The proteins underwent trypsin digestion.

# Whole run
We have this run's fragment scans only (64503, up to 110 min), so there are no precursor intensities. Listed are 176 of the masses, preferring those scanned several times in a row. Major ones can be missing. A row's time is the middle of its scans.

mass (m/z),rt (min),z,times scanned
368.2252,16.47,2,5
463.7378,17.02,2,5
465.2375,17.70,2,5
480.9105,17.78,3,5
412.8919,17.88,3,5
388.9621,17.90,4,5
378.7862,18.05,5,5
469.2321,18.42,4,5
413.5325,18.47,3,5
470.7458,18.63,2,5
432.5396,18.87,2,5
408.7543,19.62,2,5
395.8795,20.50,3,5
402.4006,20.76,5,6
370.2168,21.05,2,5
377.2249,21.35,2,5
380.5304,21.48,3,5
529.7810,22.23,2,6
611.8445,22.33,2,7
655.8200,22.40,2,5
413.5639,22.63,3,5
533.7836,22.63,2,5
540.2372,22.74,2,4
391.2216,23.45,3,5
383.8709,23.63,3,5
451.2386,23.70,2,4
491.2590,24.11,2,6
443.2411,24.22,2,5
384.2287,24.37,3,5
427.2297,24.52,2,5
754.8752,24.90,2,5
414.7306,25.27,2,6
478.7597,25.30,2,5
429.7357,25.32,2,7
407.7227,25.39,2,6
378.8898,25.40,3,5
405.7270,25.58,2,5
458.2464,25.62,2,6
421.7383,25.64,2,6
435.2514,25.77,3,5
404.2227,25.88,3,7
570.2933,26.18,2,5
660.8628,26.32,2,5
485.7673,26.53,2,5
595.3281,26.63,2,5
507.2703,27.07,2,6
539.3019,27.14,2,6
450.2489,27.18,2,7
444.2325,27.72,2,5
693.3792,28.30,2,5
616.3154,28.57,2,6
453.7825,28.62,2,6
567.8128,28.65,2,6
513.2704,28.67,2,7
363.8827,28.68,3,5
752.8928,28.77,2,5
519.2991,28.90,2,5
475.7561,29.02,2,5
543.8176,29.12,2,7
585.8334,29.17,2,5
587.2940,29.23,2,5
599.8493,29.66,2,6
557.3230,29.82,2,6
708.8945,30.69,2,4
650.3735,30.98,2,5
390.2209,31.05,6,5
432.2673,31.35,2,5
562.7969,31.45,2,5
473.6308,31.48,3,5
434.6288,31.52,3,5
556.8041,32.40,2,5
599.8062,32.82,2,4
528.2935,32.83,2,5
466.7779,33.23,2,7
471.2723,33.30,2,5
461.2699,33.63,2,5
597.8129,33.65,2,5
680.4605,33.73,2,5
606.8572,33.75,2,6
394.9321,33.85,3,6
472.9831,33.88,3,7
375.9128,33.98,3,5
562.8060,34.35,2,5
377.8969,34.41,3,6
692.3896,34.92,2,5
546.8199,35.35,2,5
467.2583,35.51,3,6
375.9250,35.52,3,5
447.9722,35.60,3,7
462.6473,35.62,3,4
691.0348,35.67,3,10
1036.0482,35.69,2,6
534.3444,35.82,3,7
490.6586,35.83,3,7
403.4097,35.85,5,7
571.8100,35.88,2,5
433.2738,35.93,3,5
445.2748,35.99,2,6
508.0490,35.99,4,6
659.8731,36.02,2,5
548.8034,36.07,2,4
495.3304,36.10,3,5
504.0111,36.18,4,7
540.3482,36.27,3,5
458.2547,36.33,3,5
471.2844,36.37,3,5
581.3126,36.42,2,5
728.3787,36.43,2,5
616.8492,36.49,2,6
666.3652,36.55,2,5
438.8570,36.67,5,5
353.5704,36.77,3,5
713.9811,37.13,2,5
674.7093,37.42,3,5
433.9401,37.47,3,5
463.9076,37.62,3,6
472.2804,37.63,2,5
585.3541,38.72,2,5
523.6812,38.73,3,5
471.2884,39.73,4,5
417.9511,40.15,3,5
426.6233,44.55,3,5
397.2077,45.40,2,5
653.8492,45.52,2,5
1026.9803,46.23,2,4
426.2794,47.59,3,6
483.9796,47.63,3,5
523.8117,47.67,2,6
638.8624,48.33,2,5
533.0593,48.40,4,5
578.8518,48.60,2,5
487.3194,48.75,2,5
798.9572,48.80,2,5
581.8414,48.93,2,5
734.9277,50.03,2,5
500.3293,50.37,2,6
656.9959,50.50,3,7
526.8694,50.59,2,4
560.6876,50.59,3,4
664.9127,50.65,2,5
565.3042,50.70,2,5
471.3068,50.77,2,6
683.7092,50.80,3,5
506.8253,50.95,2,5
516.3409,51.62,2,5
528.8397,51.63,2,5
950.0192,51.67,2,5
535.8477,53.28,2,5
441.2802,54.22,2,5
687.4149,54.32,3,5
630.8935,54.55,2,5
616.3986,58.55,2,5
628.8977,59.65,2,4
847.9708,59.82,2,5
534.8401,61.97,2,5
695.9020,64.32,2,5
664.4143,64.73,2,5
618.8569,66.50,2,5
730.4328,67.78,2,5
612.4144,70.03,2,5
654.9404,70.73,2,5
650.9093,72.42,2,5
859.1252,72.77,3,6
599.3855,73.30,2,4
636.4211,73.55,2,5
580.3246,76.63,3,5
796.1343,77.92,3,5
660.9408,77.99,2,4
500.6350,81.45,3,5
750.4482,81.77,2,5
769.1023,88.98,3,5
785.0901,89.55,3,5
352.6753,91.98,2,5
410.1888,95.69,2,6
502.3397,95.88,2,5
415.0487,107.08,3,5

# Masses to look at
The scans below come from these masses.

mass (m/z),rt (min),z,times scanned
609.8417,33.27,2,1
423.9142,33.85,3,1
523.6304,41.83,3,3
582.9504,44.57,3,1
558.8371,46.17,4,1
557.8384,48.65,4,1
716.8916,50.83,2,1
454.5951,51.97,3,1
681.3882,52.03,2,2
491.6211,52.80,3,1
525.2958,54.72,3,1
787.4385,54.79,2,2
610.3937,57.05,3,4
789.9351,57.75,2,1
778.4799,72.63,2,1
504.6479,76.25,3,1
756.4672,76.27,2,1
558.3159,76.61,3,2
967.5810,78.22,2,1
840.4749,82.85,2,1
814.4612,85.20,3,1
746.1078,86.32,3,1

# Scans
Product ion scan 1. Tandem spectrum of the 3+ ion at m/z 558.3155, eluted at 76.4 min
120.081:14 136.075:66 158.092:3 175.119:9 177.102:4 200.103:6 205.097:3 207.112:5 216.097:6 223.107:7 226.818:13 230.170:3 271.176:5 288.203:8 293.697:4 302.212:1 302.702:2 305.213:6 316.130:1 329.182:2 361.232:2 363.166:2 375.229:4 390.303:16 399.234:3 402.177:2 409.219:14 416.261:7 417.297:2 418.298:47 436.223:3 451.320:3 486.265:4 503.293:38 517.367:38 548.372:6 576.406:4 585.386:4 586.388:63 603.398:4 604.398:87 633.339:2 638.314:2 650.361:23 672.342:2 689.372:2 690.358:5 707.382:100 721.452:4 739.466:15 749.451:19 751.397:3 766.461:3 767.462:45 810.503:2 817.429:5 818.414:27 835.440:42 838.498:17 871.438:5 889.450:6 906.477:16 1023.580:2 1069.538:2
What it could be:
1) (+304.21)-IVSYAQGFSQLR, 99%
Explained peaks: 707.382 y6; 604.398 b3; 136.075 imm(Y); 586.388 b3-H2O; 418.298 b1; 767.462 b4; 835.440 y7; 517.367 b2; 503.293 y4; 818.414 y7-NH3; 650.361 y5; 749.451 b4-H2O; 838.498 b5; 390.303 a1; 906.477 y8; 739.466 a4; 409.219 y7-H2O++; 120.081 imm(F); 175.119 y1; 288.203 y2; 416.261 y3; 305.213 tag ion; 889.450 y8-NH3; 200.103 int(AQ); 216.097 int(SQ); 271.176 y2-NH3; 817.429 y7-H2O; 690.358 y6-NH3; 486.265 y4-NH3; 576.406 a3; 177.102 int(GF-CO); 205.097 int(GF); 399.234 y3-NH3; 158.092 y1-NH3; 1069.538 y9; 810.503 a5; 633.339 y5-NH3; 363.166 int(YAQ); 689.372 y6-H2O; 1023.580 b7; 329.182 int(SQL)

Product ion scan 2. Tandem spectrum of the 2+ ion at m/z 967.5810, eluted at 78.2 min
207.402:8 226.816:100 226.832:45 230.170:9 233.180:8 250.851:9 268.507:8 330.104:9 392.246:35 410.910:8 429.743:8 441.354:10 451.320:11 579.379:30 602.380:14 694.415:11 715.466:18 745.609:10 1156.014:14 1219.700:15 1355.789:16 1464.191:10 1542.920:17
What it could be:
1) (+304.21)-SPLLGQNLLDQK(+304.21), 99%
Explained peaks: 392.246 b1; 579.379 y2; 715.466 b4; 1542.920 y11; 1355.789 b10; 1219.700 y8; 602.380 b3; 451.320 y1

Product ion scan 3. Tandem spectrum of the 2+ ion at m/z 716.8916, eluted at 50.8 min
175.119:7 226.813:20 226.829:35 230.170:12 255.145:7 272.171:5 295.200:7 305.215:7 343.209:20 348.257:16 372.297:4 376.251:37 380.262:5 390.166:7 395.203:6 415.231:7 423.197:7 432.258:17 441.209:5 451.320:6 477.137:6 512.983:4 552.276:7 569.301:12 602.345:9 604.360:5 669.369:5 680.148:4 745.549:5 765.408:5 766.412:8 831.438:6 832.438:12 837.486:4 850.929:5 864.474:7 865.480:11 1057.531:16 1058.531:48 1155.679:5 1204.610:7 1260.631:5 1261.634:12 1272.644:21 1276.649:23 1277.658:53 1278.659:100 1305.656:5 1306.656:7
What it could be:
1) (+304.21)-APEYVPEAPR, 99%
Explained peaks: 376.251 b1; 343.209 y3; 1057.531 y9; 348.257 a1; 569.301 y5; 602.345 b3; 305.215 tag ion; 175.119 y1; 255.145 y2-NH3; 864.474 b5; 390.166 int(PEY); 552.276 y5-NH3; 831.438 y7; 765.408 b4; 272.171 y2

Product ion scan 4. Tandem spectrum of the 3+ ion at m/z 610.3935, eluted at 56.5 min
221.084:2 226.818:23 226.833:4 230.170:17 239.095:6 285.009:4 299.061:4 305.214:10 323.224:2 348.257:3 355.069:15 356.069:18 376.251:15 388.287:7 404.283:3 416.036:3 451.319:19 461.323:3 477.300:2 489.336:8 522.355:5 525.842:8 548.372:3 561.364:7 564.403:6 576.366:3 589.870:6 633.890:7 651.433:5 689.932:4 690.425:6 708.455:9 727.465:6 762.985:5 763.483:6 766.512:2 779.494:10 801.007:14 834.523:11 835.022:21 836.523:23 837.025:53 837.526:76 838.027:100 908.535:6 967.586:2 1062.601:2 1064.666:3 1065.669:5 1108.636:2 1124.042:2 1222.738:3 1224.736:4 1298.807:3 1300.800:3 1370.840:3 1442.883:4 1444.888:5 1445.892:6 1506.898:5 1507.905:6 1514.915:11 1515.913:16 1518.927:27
What it could be:
1) (+304.21)-ALK(+304.21)EAGSLK(+304.21), 99%
Explained peaks: 451.319 y1; 376.251 b1; 305.214 tag ion; 779.494 y5; 708.455 y4; 489.336 b2; 525.842 b4++; 561.364 b5++; 908.535 y6; 564.403 y2; 727.465 y8++; 589.870 b6++; 651.433 y3; 689.932 b8++; 348.257 a1; 461.323 b3++

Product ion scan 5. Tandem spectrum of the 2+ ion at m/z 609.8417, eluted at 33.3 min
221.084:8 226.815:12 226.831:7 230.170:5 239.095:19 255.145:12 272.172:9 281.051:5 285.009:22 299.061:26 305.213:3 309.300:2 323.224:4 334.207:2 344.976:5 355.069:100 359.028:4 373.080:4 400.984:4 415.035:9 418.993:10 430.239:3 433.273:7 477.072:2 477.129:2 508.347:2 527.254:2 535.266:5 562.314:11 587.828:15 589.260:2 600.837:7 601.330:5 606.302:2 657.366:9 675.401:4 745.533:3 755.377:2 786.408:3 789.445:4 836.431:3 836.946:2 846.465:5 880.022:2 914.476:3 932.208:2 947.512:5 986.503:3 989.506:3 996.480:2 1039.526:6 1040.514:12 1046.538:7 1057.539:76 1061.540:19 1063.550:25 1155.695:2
What it could be:
1) (+304.21)-QELNGTPR, 99%
Explained peaks: 255.145 y2-NH3; 562.314 b2; 657.366 y6; 272.172 y2; 433.273 b1; 600.837 precursor-H2O++; 601.330 precursor-NH3++; 846.465 b5; 947.512 b6; 675.401 b3; 789.445 b4; 305.213 tag ion; 786.408 y7; 430.239 y4; 527.254 y5-NH3

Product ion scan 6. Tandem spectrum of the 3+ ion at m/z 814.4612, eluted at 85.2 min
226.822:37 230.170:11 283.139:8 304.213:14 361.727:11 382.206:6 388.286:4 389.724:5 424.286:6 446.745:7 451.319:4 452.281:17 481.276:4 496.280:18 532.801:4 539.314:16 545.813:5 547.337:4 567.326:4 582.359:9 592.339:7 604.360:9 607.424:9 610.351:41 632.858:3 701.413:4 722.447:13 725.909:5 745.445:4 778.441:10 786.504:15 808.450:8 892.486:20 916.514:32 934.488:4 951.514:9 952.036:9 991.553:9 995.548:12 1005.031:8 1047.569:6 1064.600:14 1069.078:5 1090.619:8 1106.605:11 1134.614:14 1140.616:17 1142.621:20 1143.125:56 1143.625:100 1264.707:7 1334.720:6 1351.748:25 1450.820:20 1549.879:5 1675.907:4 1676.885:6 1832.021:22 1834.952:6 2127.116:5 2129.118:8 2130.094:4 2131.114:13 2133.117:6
What it could be:
1) (+304.21)-FSAPANVVSSILNDDRK(+304.21), 99%
Explained peaks: 610.351 b3; 916.514 y14++; 1351.748 y9; 1832.021 y14; 892.486 b6; 1450.820 y10; 452.281 b1; 539.314 b2; 1064.600 y6; 304.213 y2++; 722.447 y3; 995.548 y16++; 361.727 y3++; 778.441 b5; 582.359 a3; 952.036 y15++; 607.424 y2; 991.553 b7; 951.514 y5; 808.450 precursor-H2O+++; 1090.619 b8; 283.139 int(PAN); 592.339 b3-H2O; 382.206 int(PANV); 1834.952 b15; 424.286 a1; 1047.569 y6-NH3; 1334.720 y9-NH3; 1549.879 y11; 725.909 y10++; 934.488 y5-NH3; 451.319 y1; 532.801 y6++; 481.276 int(PANVV); 632.858 y8++

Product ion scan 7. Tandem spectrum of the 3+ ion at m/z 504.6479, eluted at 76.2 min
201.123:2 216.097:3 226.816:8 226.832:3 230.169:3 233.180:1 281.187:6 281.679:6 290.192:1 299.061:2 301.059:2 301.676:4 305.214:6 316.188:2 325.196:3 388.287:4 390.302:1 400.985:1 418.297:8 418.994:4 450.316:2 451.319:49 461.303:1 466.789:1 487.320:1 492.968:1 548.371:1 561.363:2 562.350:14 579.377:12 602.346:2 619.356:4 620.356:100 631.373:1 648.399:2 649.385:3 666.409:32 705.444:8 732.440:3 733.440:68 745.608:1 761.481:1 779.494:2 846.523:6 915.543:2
What it could be:
1) (+304.21)-LSDLLSQK(+304.21), 99%
Explained peaks: 620.356 b3; 733.440 b4; 451.319 y1; 666.409 y3; 562.350 y2-NH3; 579.377 y2; 418.297 b1; 705.444 a4; 305.214 tag ion; 846.523 b5; 281.679 y2-NH3++; 649.385 y3-NH3; 216.097 int(SQ); 325.196 y3-NH3++; 648.399 y3-H2O; 201.123 int(LS); 915.543 b6-H2O; 779.494 y4; 602.346 b3-H2O; 561.363 y2-H2O; 487.320 b2-H2O; 290.192 y2++; 390.302 a1; 761.481 y4-H2O

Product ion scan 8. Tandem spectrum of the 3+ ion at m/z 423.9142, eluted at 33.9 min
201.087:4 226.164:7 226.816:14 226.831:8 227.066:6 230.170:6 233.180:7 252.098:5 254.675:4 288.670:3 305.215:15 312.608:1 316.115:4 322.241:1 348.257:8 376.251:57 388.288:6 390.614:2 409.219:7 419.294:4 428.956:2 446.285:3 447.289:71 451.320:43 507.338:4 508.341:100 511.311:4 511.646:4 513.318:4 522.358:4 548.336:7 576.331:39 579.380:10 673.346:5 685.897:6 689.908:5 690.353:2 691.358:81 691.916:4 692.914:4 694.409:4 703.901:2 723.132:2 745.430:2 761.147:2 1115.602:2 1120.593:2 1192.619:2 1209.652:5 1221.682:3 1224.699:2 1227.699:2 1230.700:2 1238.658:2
What it could be:
1) (+304.21)-AAEDAGK(+304.21), 99%
Explained peaks: 508.341 y2; 691.358 b4; 447.289 b2; 376.251 b1; 451.320 y1; 576.331 b3; 305.215 tag ion; 579.380 y3; 348.257 a1; 226.164 y1++; 548.336 a3; 673.346 b4-H2O; 316.115 int(AED); 694.409 y4; 254.675 y2++; 419.294 a2; 201.087 int(AE)

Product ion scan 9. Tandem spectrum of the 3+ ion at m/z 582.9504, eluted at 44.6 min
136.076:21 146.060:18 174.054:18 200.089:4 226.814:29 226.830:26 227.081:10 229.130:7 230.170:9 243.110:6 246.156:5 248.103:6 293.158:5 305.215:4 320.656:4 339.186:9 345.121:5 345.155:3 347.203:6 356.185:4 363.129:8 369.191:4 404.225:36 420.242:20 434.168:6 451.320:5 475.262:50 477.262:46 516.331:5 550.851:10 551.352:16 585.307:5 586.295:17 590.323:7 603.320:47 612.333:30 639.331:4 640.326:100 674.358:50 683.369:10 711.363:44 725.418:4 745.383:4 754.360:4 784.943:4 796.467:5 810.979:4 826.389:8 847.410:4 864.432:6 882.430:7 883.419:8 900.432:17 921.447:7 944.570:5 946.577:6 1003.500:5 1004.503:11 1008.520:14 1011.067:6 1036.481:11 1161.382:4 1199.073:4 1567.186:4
What it could be:
1) (+304.21)-DGYADGW(+3.99)AQAGTAR, 90%
Explained peaks: 640.326 b3; 674.358 y7; 475.262 y5; 603.320 y6; 477.262 b2; 711.363 b4; 404.225 y4; 612.333 a3; 136.076 imm(Y); 420.242 b1; 586.295 y6-NH3; 1036.481 y10; 683.369 a4; 883.419 b6; 363.129 int(DGW(+3.99)); 826.389 b5; 229.130 y2-NH3; 921.447 y9; 347.203 y3; 248.103 int(GW(+3.99)); 864.432 y8; 434.168 int(ADGW(+3.99)); 293.158 y6-H2O++; 246.156 y2; 585.307 y6-H2O; 305.215 tag ion; 847.410 y8-NH3

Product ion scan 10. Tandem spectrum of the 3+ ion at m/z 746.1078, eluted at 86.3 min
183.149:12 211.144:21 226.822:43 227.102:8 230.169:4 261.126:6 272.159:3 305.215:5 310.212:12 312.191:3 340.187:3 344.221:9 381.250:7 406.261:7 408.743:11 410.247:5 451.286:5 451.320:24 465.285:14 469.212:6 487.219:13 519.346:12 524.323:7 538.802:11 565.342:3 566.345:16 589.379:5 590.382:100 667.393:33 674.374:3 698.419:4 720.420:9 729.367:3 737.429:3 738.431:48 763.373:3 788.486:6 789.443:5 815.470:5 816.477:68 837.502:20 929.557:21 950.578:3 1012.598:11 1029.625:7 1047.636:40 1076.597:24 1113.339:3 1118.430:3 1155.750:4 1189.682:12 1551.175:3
What it could be:
1) (+304.21)-TLAPEIM(+15.99)IPLVATDK(+304.21), 99%
Explained peaks: 590.382 b3; 816.477 b5; 738.431 y4; 1047.636 y7; 667.393 y3; 1076.597 b7; 451.320 y1; 929.557 b6; 211.144 int(IP); 837.502 y5; 566.345 y2; 487.219 int(PEIM(+15.99)); 183.149 int(IP-CO); 519.346 b2; 1189.682 b8; 310.212 int(PLV); 1012.598 b7-CH4SO; 720.420 y4-H2O; 227.102 int(PE); 381.250 int(PLVA); 1029.625 y7-H2O; 406.261 b1; 524.323 y7++; 261.126 int(IM(+15.99)); 788.486 a5; 305.215 tag ion; 410.247 y5-H2O++; 340.187 int(PEI); 950.578 y6; 272.159 int(VAT)

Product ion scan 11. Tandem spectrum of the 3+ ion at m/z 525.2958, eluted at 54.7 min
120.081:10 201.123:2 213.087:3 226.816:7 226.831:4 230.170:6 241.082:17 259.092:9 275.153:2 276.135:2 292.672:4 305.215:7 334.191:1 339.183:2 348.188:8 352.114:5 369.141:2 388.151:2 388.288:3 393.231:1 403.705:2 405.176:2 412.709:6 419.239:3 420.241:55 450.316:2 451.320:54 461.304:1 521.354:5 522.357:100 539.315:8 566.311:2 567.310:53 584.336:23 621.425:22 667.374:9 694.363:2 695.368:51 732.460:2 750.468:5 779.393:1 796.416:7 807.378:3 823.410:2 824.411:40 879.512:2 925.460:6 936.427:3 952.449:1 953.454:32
What it could be:
1) (+304.21)-DFQEEVAK(+304.21), 99%
Explained peaks: 522.357 y2; 420.241 b1; 451.320 y1; 567.310 b2; 695.368 b3; 824.411 b4; 953.454 b5; 621.425 y3; 241.082 int(EE-H2O); 120.081 imm(F); 259.092 int(EE); 667.374 a3; 539.315 a2; 796.416 a4; 305.215 tag ion; 925.460 a5; 750.468 y4; 807.378 b4-NH3; 936.427 b5-NH3; 405.176 int(FQE); 276.135 int(FQ); 879.512 y5; 732.460 y4-H2O

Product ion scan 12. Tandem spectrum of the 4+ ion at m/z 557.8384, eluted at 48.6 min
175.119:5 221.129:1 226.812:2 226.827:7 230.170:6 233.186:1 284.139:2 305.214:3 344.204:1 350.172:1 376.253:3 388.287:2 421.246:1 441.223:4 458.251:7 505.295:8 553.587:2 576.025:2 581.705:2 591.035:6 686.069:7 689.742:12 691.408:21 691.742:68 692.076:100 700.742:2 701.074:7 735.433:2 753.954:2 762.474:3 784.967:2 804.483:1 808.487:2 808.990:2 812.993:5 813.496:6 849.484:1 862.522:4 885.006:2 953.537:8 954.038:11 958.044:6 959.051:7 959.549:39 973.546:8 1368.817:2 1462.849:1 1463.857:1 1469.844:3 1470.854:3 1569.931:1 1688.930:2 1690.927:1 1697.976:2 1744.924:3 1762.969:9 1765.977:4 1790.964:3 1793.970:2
What it could be:
1) (+304.21)-AEVTGSGK(+304.21)K(+304.21)PWR, 90%
Explained peaks: 505.295 b2; 458.251 y3; 813.496 y9++ M+1; 591.035 b9+++; 812.993 y9++; 175.119 y1; 862.522 y10++; 441.223 y3-NH3; 376.253 b1; 762.474 y8++; 305.214 tag ion; 553.587 precursor-NH3++++; 753.954 y8-NH3++; 804.483 y9-NH3++

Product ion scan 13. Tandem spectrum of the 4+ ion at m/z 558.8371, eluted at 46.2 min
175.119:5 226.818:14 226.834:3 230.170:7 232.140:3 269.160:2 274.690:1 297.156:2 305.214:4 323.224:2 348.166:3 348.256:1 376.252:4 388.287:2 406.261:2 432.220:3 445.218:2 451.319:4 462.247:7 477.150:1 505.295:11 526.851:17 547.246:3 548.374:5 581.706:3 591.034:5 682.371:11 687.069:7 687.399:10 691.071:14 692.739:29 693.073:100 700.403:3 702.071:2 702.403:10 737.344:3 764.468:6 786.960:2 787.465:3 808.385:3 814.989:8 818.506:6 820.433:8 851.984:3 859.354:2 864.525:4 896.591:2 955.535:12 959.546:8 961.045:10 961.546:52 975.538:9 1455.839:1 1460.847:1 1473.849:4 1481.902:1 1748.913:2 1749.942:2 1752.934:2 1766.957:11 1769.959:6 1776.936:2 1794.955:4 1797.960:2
What it could be:
1) (+304.21)-AEVTGSGK(+304.21)K(+304.21)PW(+3.99)R, 40%
Explained peaks: 505.295 b2; 687.399 b4-H2O; 814.989 y9++; 462.247 y3; 764.468 y8++; 175.119 y1; 591.034 b9+++; 864.525 y10++; 305.214 tag ion; 376.252 b1; 348.166 y2-NH3; 445.218 y3-NH3; 348.256 a1

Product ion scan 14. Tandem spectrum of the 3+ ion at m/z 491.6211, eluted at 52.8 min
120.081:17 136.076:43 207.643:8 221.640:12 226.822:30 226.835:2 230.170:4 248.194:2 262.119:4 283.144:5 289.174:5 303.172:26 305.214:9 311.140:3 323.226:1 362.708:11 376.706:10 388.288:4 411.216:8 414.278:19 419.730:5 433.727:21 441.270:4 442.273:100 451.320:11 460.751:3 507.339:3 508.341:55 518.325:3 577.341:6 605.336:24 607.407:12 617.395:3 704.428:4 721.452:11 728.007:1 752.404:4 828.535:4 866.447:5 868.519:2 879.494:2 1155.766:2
What it could be:
1) (+304.21)-HYFNVGK(+304.21), 99%
Explained peaks: 442.273 b1; 508.341 y2; 136.076 imm(Y); 303.172 b2++; 605.336 b2; 433.727 b4++; 414.278 a1; 120.081 imm(F); 607.407 y3; 221.640 b1++; 451.320 y1; 721.452 y4; 376.706 b3++; 305.214 tag ion; 577.341 a2; 283.144 int(YF-CO); 866.447 b4; 262.119 int(FN); 752.404 b3; 704.428 y4-NH3; 311.140 int(YF); 868.519 y5

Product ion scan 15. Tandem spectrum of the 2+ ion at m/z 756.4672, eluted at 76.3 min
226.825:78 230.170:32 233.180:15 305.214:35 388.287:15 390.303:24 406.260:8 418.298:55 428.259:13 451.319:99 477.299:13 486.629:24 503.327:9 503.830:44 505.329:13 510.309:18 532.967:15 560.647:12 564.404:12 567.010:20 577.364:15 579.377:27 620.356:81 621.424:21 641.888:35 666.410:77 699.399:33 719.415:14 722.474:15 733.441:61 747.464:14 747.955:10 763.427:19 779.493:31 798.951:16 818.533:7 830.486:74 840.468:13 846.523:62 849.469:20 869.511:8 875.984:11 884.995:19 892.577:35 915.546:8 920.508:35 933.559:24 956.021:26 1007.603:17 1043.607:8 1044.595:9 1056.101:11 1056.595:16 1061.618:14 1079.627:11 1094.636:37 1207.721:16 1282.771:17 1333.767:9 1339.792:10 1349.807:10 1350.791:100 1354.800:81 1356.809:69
The same neutral mass as scan 7, in a different charge state and at about the same time. The peaks in common include scan 7's b1, b3, b4, b5, y1, y2, y3 and y4.
What it could be:
1) (+304.21)-LSDLLSQK(+304.21), 99%
Explained peaks: 451.319 y1; 620.356 b3; 666.410 y3; 846.523 b5; 733.441 b4; 418.298 b1; 1094.636 y7; 305.214 tag ion; 892.577 y5; 779.493 y4; 579.377 y2; 933.559 b6; 390.303 a1; 1007.603 y6; 1061.618 b7; 747.464 precursor-H2O++; 505.329 b2; 747.955 precursor-NH3++; 1044.595 b7-NH3; 1043.607 b7-H2O; 915.546 b6-H2O; 818.533 a5

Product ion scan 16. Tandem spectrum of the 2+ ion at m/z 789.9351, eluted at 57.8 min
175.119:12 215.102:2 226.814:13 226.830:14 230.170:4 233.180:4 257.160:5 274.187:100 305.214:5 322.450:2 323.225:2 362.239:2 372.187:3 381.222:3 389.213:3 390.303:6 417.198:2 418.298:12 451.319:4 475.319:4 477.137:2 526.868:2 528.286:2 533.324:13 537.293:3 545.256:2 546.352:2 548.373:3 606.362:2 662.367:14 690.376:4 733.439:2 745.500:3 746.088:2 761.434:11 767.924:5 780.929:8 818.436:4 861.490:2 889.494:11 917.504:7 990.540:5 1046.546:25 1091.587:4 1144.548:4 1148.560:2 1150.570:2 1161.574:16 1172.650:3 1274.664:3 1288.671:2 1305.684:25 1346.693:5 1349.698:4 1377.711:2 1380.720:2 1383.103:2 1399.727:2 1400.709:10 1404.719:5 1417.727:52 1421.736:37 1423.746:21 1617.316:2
What it could be:
1) (+304.21)-IDEVQTTVDVR, 99%
Explained peaks: 274.187 y2; 1046.546 y9; 1305.684 b9; 1161.574 y10; 662.367 b3; 533.324 b2; 418.298 b1; 175.119 y1; 761.434 b4; 889.494 b5; 780.929 precursor-H2O++; 917.504 y8; 390.303 a1; 990.540 b6; 305.214 tag ion; 257.160 y2-NH3; 818.436 y7; 1144.548 y10-NH3; 690.376 y6; 1091.587 b7; 372.187 y3-NH3; 1172.650 b8-H2O; 389.213 y3; 215.102 int(VD); 733.439 a4; 417.198 int(TTVD)

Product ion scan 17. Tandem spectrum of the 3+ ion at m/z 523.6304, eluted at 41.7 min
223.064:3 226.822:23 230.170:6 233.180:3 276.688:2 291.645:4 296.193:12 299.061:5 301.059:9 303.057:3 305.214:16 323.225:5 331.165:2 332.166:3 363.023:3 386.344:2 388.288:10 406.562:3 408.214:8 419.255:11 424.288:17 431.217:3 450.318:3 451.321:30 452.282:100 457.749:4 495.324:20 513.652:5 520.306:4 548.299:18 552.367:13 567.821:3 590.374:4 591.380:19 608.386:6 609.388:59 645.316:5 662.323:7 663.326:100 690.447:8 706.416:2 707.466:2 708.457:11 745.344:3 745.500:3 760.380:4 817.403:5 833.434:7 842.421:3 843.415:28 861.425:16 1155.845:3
What it could be:
1) (+304.21)-NEDPTVGTK(+304.21), 99%
Explained peaks: 663.326 b3; 609.388 y3; 451.321 y1; 843.415 b5-H2O; 591.380 y3-H2O; 548.299 b2; 305.214 tag ion; 861.425 b5; 552.367 y2; 296.193 y3-H2O++; 419.255 b1; 708.457 y4; 690.447 y4-H2O; 833.434 a5; 645.316 b3-H2O; 520.306 a2; 760.380 b4; 276.688 y2++

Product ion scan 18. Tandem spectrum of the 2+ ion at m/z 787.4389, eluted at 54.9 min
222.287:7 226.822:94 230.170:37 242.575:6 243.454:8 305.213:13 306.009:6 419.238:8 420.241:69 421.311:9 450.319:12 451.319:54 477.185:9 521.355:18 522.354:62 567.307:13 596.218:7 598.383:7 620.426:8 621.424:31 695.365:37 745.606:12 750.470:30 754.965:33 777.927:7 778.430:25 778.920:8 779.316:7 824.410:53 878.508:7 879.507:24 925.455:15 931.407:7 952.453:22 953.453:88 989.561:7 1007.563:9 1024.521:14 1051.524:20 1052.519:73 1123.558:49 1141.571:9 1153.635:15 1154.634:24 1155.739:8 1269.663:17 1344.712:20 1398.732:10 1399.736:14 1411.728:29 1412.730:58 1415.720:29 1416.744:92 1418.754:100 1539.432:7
Same neutral mass as scan 11, in a different charge state and at about the same time. Recurring here: scan 11's b3, b4, b5, y1, y2, y3, y4 and y5.
What it could be:
1) (+304.21)-DFQEEVAK(+304.21), 99%
Explained peaks: 953.453 b5; 1052.519 b6; 420.241 b1; 522.354 y2; 451.319 y1; 824.410 b4; 1123.558 b7; 695.365 b3; 621.424 y3; 750.470 y4; 778.430 precursor-H2O++; 879.507 y5; 1154.634 y7; 925.455 a5; 1024.521 a6; 567.307 b2; 305.213 tag ion; 1007.563 y6; 778.920 precursor-NH3++; 989.561 y6-H2O

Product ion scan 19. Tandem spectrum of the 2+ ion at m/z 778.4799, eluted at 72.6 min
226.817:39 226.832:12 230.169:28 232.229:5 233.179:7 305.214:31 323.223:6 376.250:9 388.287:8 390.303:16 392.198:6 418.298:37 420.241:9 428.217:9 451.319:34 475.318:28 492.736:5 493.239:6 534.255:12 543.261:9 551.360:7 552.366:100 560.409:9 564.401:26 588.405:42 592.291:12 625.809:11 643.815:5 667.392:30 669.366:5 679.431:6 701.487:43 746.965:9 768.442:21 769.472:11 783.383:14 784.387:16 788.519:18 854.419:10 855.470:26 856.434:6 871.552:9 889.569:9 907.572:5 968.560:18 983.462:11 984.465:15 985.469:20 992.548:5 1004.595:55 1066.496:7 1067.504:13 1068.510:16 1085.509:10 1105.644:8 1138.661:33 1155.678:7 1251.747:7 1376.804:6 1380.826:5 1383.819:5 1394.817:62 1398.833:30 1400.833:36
What it could be:
1) (+304.21)-LGLLSTN(+0.98)TK(+304.21), 99%
Explained peaks: 552.366 y2; 1004.595 b7; 701.487 b4; 588.405 b3; 418.298 b1; 451.319 y1; 1138.661 y8; 305.214 tag ion; 667.392 y3; 475.318 b2; 855.470 y5; 768.442 y4; 788.519 b5; 968.560 y6; 390.303 a1; 769.472 precursor-H2O++; 560.409 a3; 889.569 b6; 871.552 b6-H2O; 1105.644 b8

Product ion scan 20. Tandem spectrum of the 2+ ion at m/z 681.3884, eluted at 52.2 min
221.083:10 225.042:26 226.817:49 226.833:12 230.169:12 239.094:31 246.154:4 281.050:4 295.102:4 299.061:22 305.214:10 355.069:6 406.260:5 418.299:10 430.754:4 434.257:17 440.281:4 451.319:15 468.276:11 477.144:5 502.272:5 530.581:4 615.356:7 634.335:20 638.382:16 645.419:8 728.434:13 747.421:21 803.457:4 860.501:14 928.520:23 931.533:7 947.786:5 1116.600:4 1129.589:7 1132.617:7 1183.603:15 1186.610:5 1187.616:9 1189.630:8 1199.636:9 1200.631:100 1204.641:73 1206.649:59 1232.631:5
What it could be:
1) (+304.21)-EAEIIAQAGR, 99%
Explained peaks: 928.520 y9; 747.421 b4; 634.335 b3; 434.257 b1; 860.501 b5; 728.434 y7; 305.214 tag ion; 615.356 y6; 931.533 b6; 502.272 y5; 406.260 a1

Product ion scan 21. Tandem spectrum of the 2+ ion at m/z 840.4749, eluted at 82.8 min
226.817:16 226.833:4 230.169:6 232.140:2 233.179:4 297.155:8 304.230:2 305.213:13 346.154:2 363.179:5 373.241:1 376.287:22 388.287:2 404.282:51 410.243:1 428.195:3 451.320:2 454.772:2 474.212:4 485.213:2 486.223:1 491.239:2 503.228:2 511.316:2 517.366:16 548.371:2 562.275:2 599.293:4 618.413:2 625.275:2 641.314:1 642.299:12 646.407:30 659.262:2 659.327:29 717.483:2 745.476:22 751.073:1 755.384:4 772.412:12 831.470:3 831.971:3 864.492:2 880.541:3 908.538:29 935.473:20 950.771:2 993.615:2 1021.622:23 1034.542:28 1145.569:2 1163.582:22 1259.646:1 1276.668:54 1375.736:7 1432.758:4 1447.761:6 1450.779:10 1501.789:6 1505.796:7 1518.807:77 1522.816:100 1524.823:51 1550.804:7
What it could be:
1) (+304.21)-VLEVYLPAQMGR, 99%
Explained peaks: 1276.668 y11; 404.282 b1; 646.407 b3; 659.327 y6; 908.538 b5; 1034.542 y9; 1021.622 b6; 1163.582 y10; 376.287 a1; 745.476 b4; 935.473 y8; 517.366 b2; 305.213 tag ion; 772.412 y7; 642.299 y6-NH3; 297.155 int(PAQ); 363.179 y3; 474.212 y4-NH3; 755.384 y7-NH3; 880.541 a5; 831.971 precursor-H2O++ M+1; 831.470 precursor-H2O++; 428.195 int(PAQM); 717.483 a4; 562.275 y5; 346.154 y3-NH3; 232.140 y2; 491.239 y4; 618.413 a3; 485.213 int(PAQMG); 1145.569 y10-H2O; 1259.646 y11-NH3

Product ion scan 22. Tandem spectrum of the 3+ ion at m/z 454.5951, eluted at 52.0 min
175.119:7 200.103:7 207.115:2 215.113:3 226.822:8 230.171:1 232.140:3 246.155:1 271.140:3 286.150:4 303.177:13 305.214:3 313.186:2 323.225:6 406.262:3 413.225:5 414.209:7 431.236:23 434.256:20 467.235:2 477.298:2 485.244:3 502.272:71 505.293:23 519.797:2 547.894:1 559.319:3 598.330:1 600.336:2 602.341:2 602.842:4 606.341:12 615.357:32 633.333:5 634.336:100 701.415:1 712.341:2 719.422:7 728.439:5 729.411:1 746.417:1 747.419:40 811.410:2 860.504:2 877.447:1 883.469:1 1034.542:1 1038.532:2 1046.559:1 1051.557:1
Same neutral mass as scan 20, at another charge and at about the same time. The peaks in common include scan 20's b1, b3, b4, b5, y5, y6 and y7.
What it could be:
1) (+304.21)-EAEIIAQAGR, 99%
Explained peaks: 634.336 b3; 502.272 y5; 747.419 b4; 615.357 y6; 431.236 y4; 505.293 b2; 434.256 b1; 303.177 y3; 606.341 a3; 414.209 y4-NH3; 175.119 y1; 719.422 a4; 200.103 int(AQ); 413.225 y4-H2O; 728.439 y7; 286.150 y3-NH3; 232.140 y2; 485.244 y5-NH3; 305.214 tag ion; 406.262 a1; 271.140 int(AQA); 215.113 y2-NH3; 477.298 a2; 860.504 b5; 313.186 int(IAQ); 598.330 y6-NH3; 729.411 b4-H2O

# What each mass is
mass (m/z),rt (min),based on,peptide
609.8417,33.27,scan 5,(+304.21)-QELNGTPR
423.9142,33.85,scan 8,(+304.21)-AAEDAGK(+304.21)
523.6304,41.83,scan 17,(+304.21)-NEDPTVGTK(+304.21)
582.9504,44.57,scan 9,(+304.21)-DGYADGW(+3.99)AQAGTAR
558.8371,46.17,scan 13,(+304.21)-AEVTGSGK(+304.21)K(+304.21)PW(+3.99)R (only a guess)
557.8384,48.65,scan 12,(+304.21)-AEVTGSGK(+304.21)K(+304.21)PWR
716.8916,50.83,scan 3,(+304.21)-APEYVPEAPR
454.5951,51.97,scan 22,(+304.21)-EAEIIAQAGR
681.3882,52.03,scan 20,(+304.21)-EAEIIAQAGR
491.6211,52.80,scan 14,(+304.21)-HYFNVGK(+304.21)
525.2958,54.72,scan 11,(+304.21)-DFQEEVAK(+304.21)
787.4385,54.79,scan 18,(+304.21)-DFQEEVAK(+304.21)
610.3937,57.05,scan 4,(+304.21)-ALK(+304.21)EAGSLK(+304.21)
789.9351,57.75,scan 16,(+304.21)-IDEVQTTVDVR
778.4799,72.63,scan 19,(+304.21)-LGLLSTN(+0.98)TK(+304.21)
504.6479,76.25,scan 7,(+304.21)-LSDLLSQK(+304.21)
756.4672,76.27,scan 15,(+304.21)-LSDLLSQK(+304.21)
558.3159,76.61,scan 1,(+304.21)-IVSYAQGFSQLR
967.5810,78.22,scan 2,(+304.21)-SPLLGQNLLDQK(+304.21)
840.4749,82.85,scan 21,(+304.21)-VLEVYLPAQMGR
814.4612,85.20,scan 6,(+304.21)-FSAPANVVSSILNDDRK(+304.21)
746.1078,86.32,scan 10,(+304.21)-TLAPEIM(+15.99)IPLVATDK(+304.21)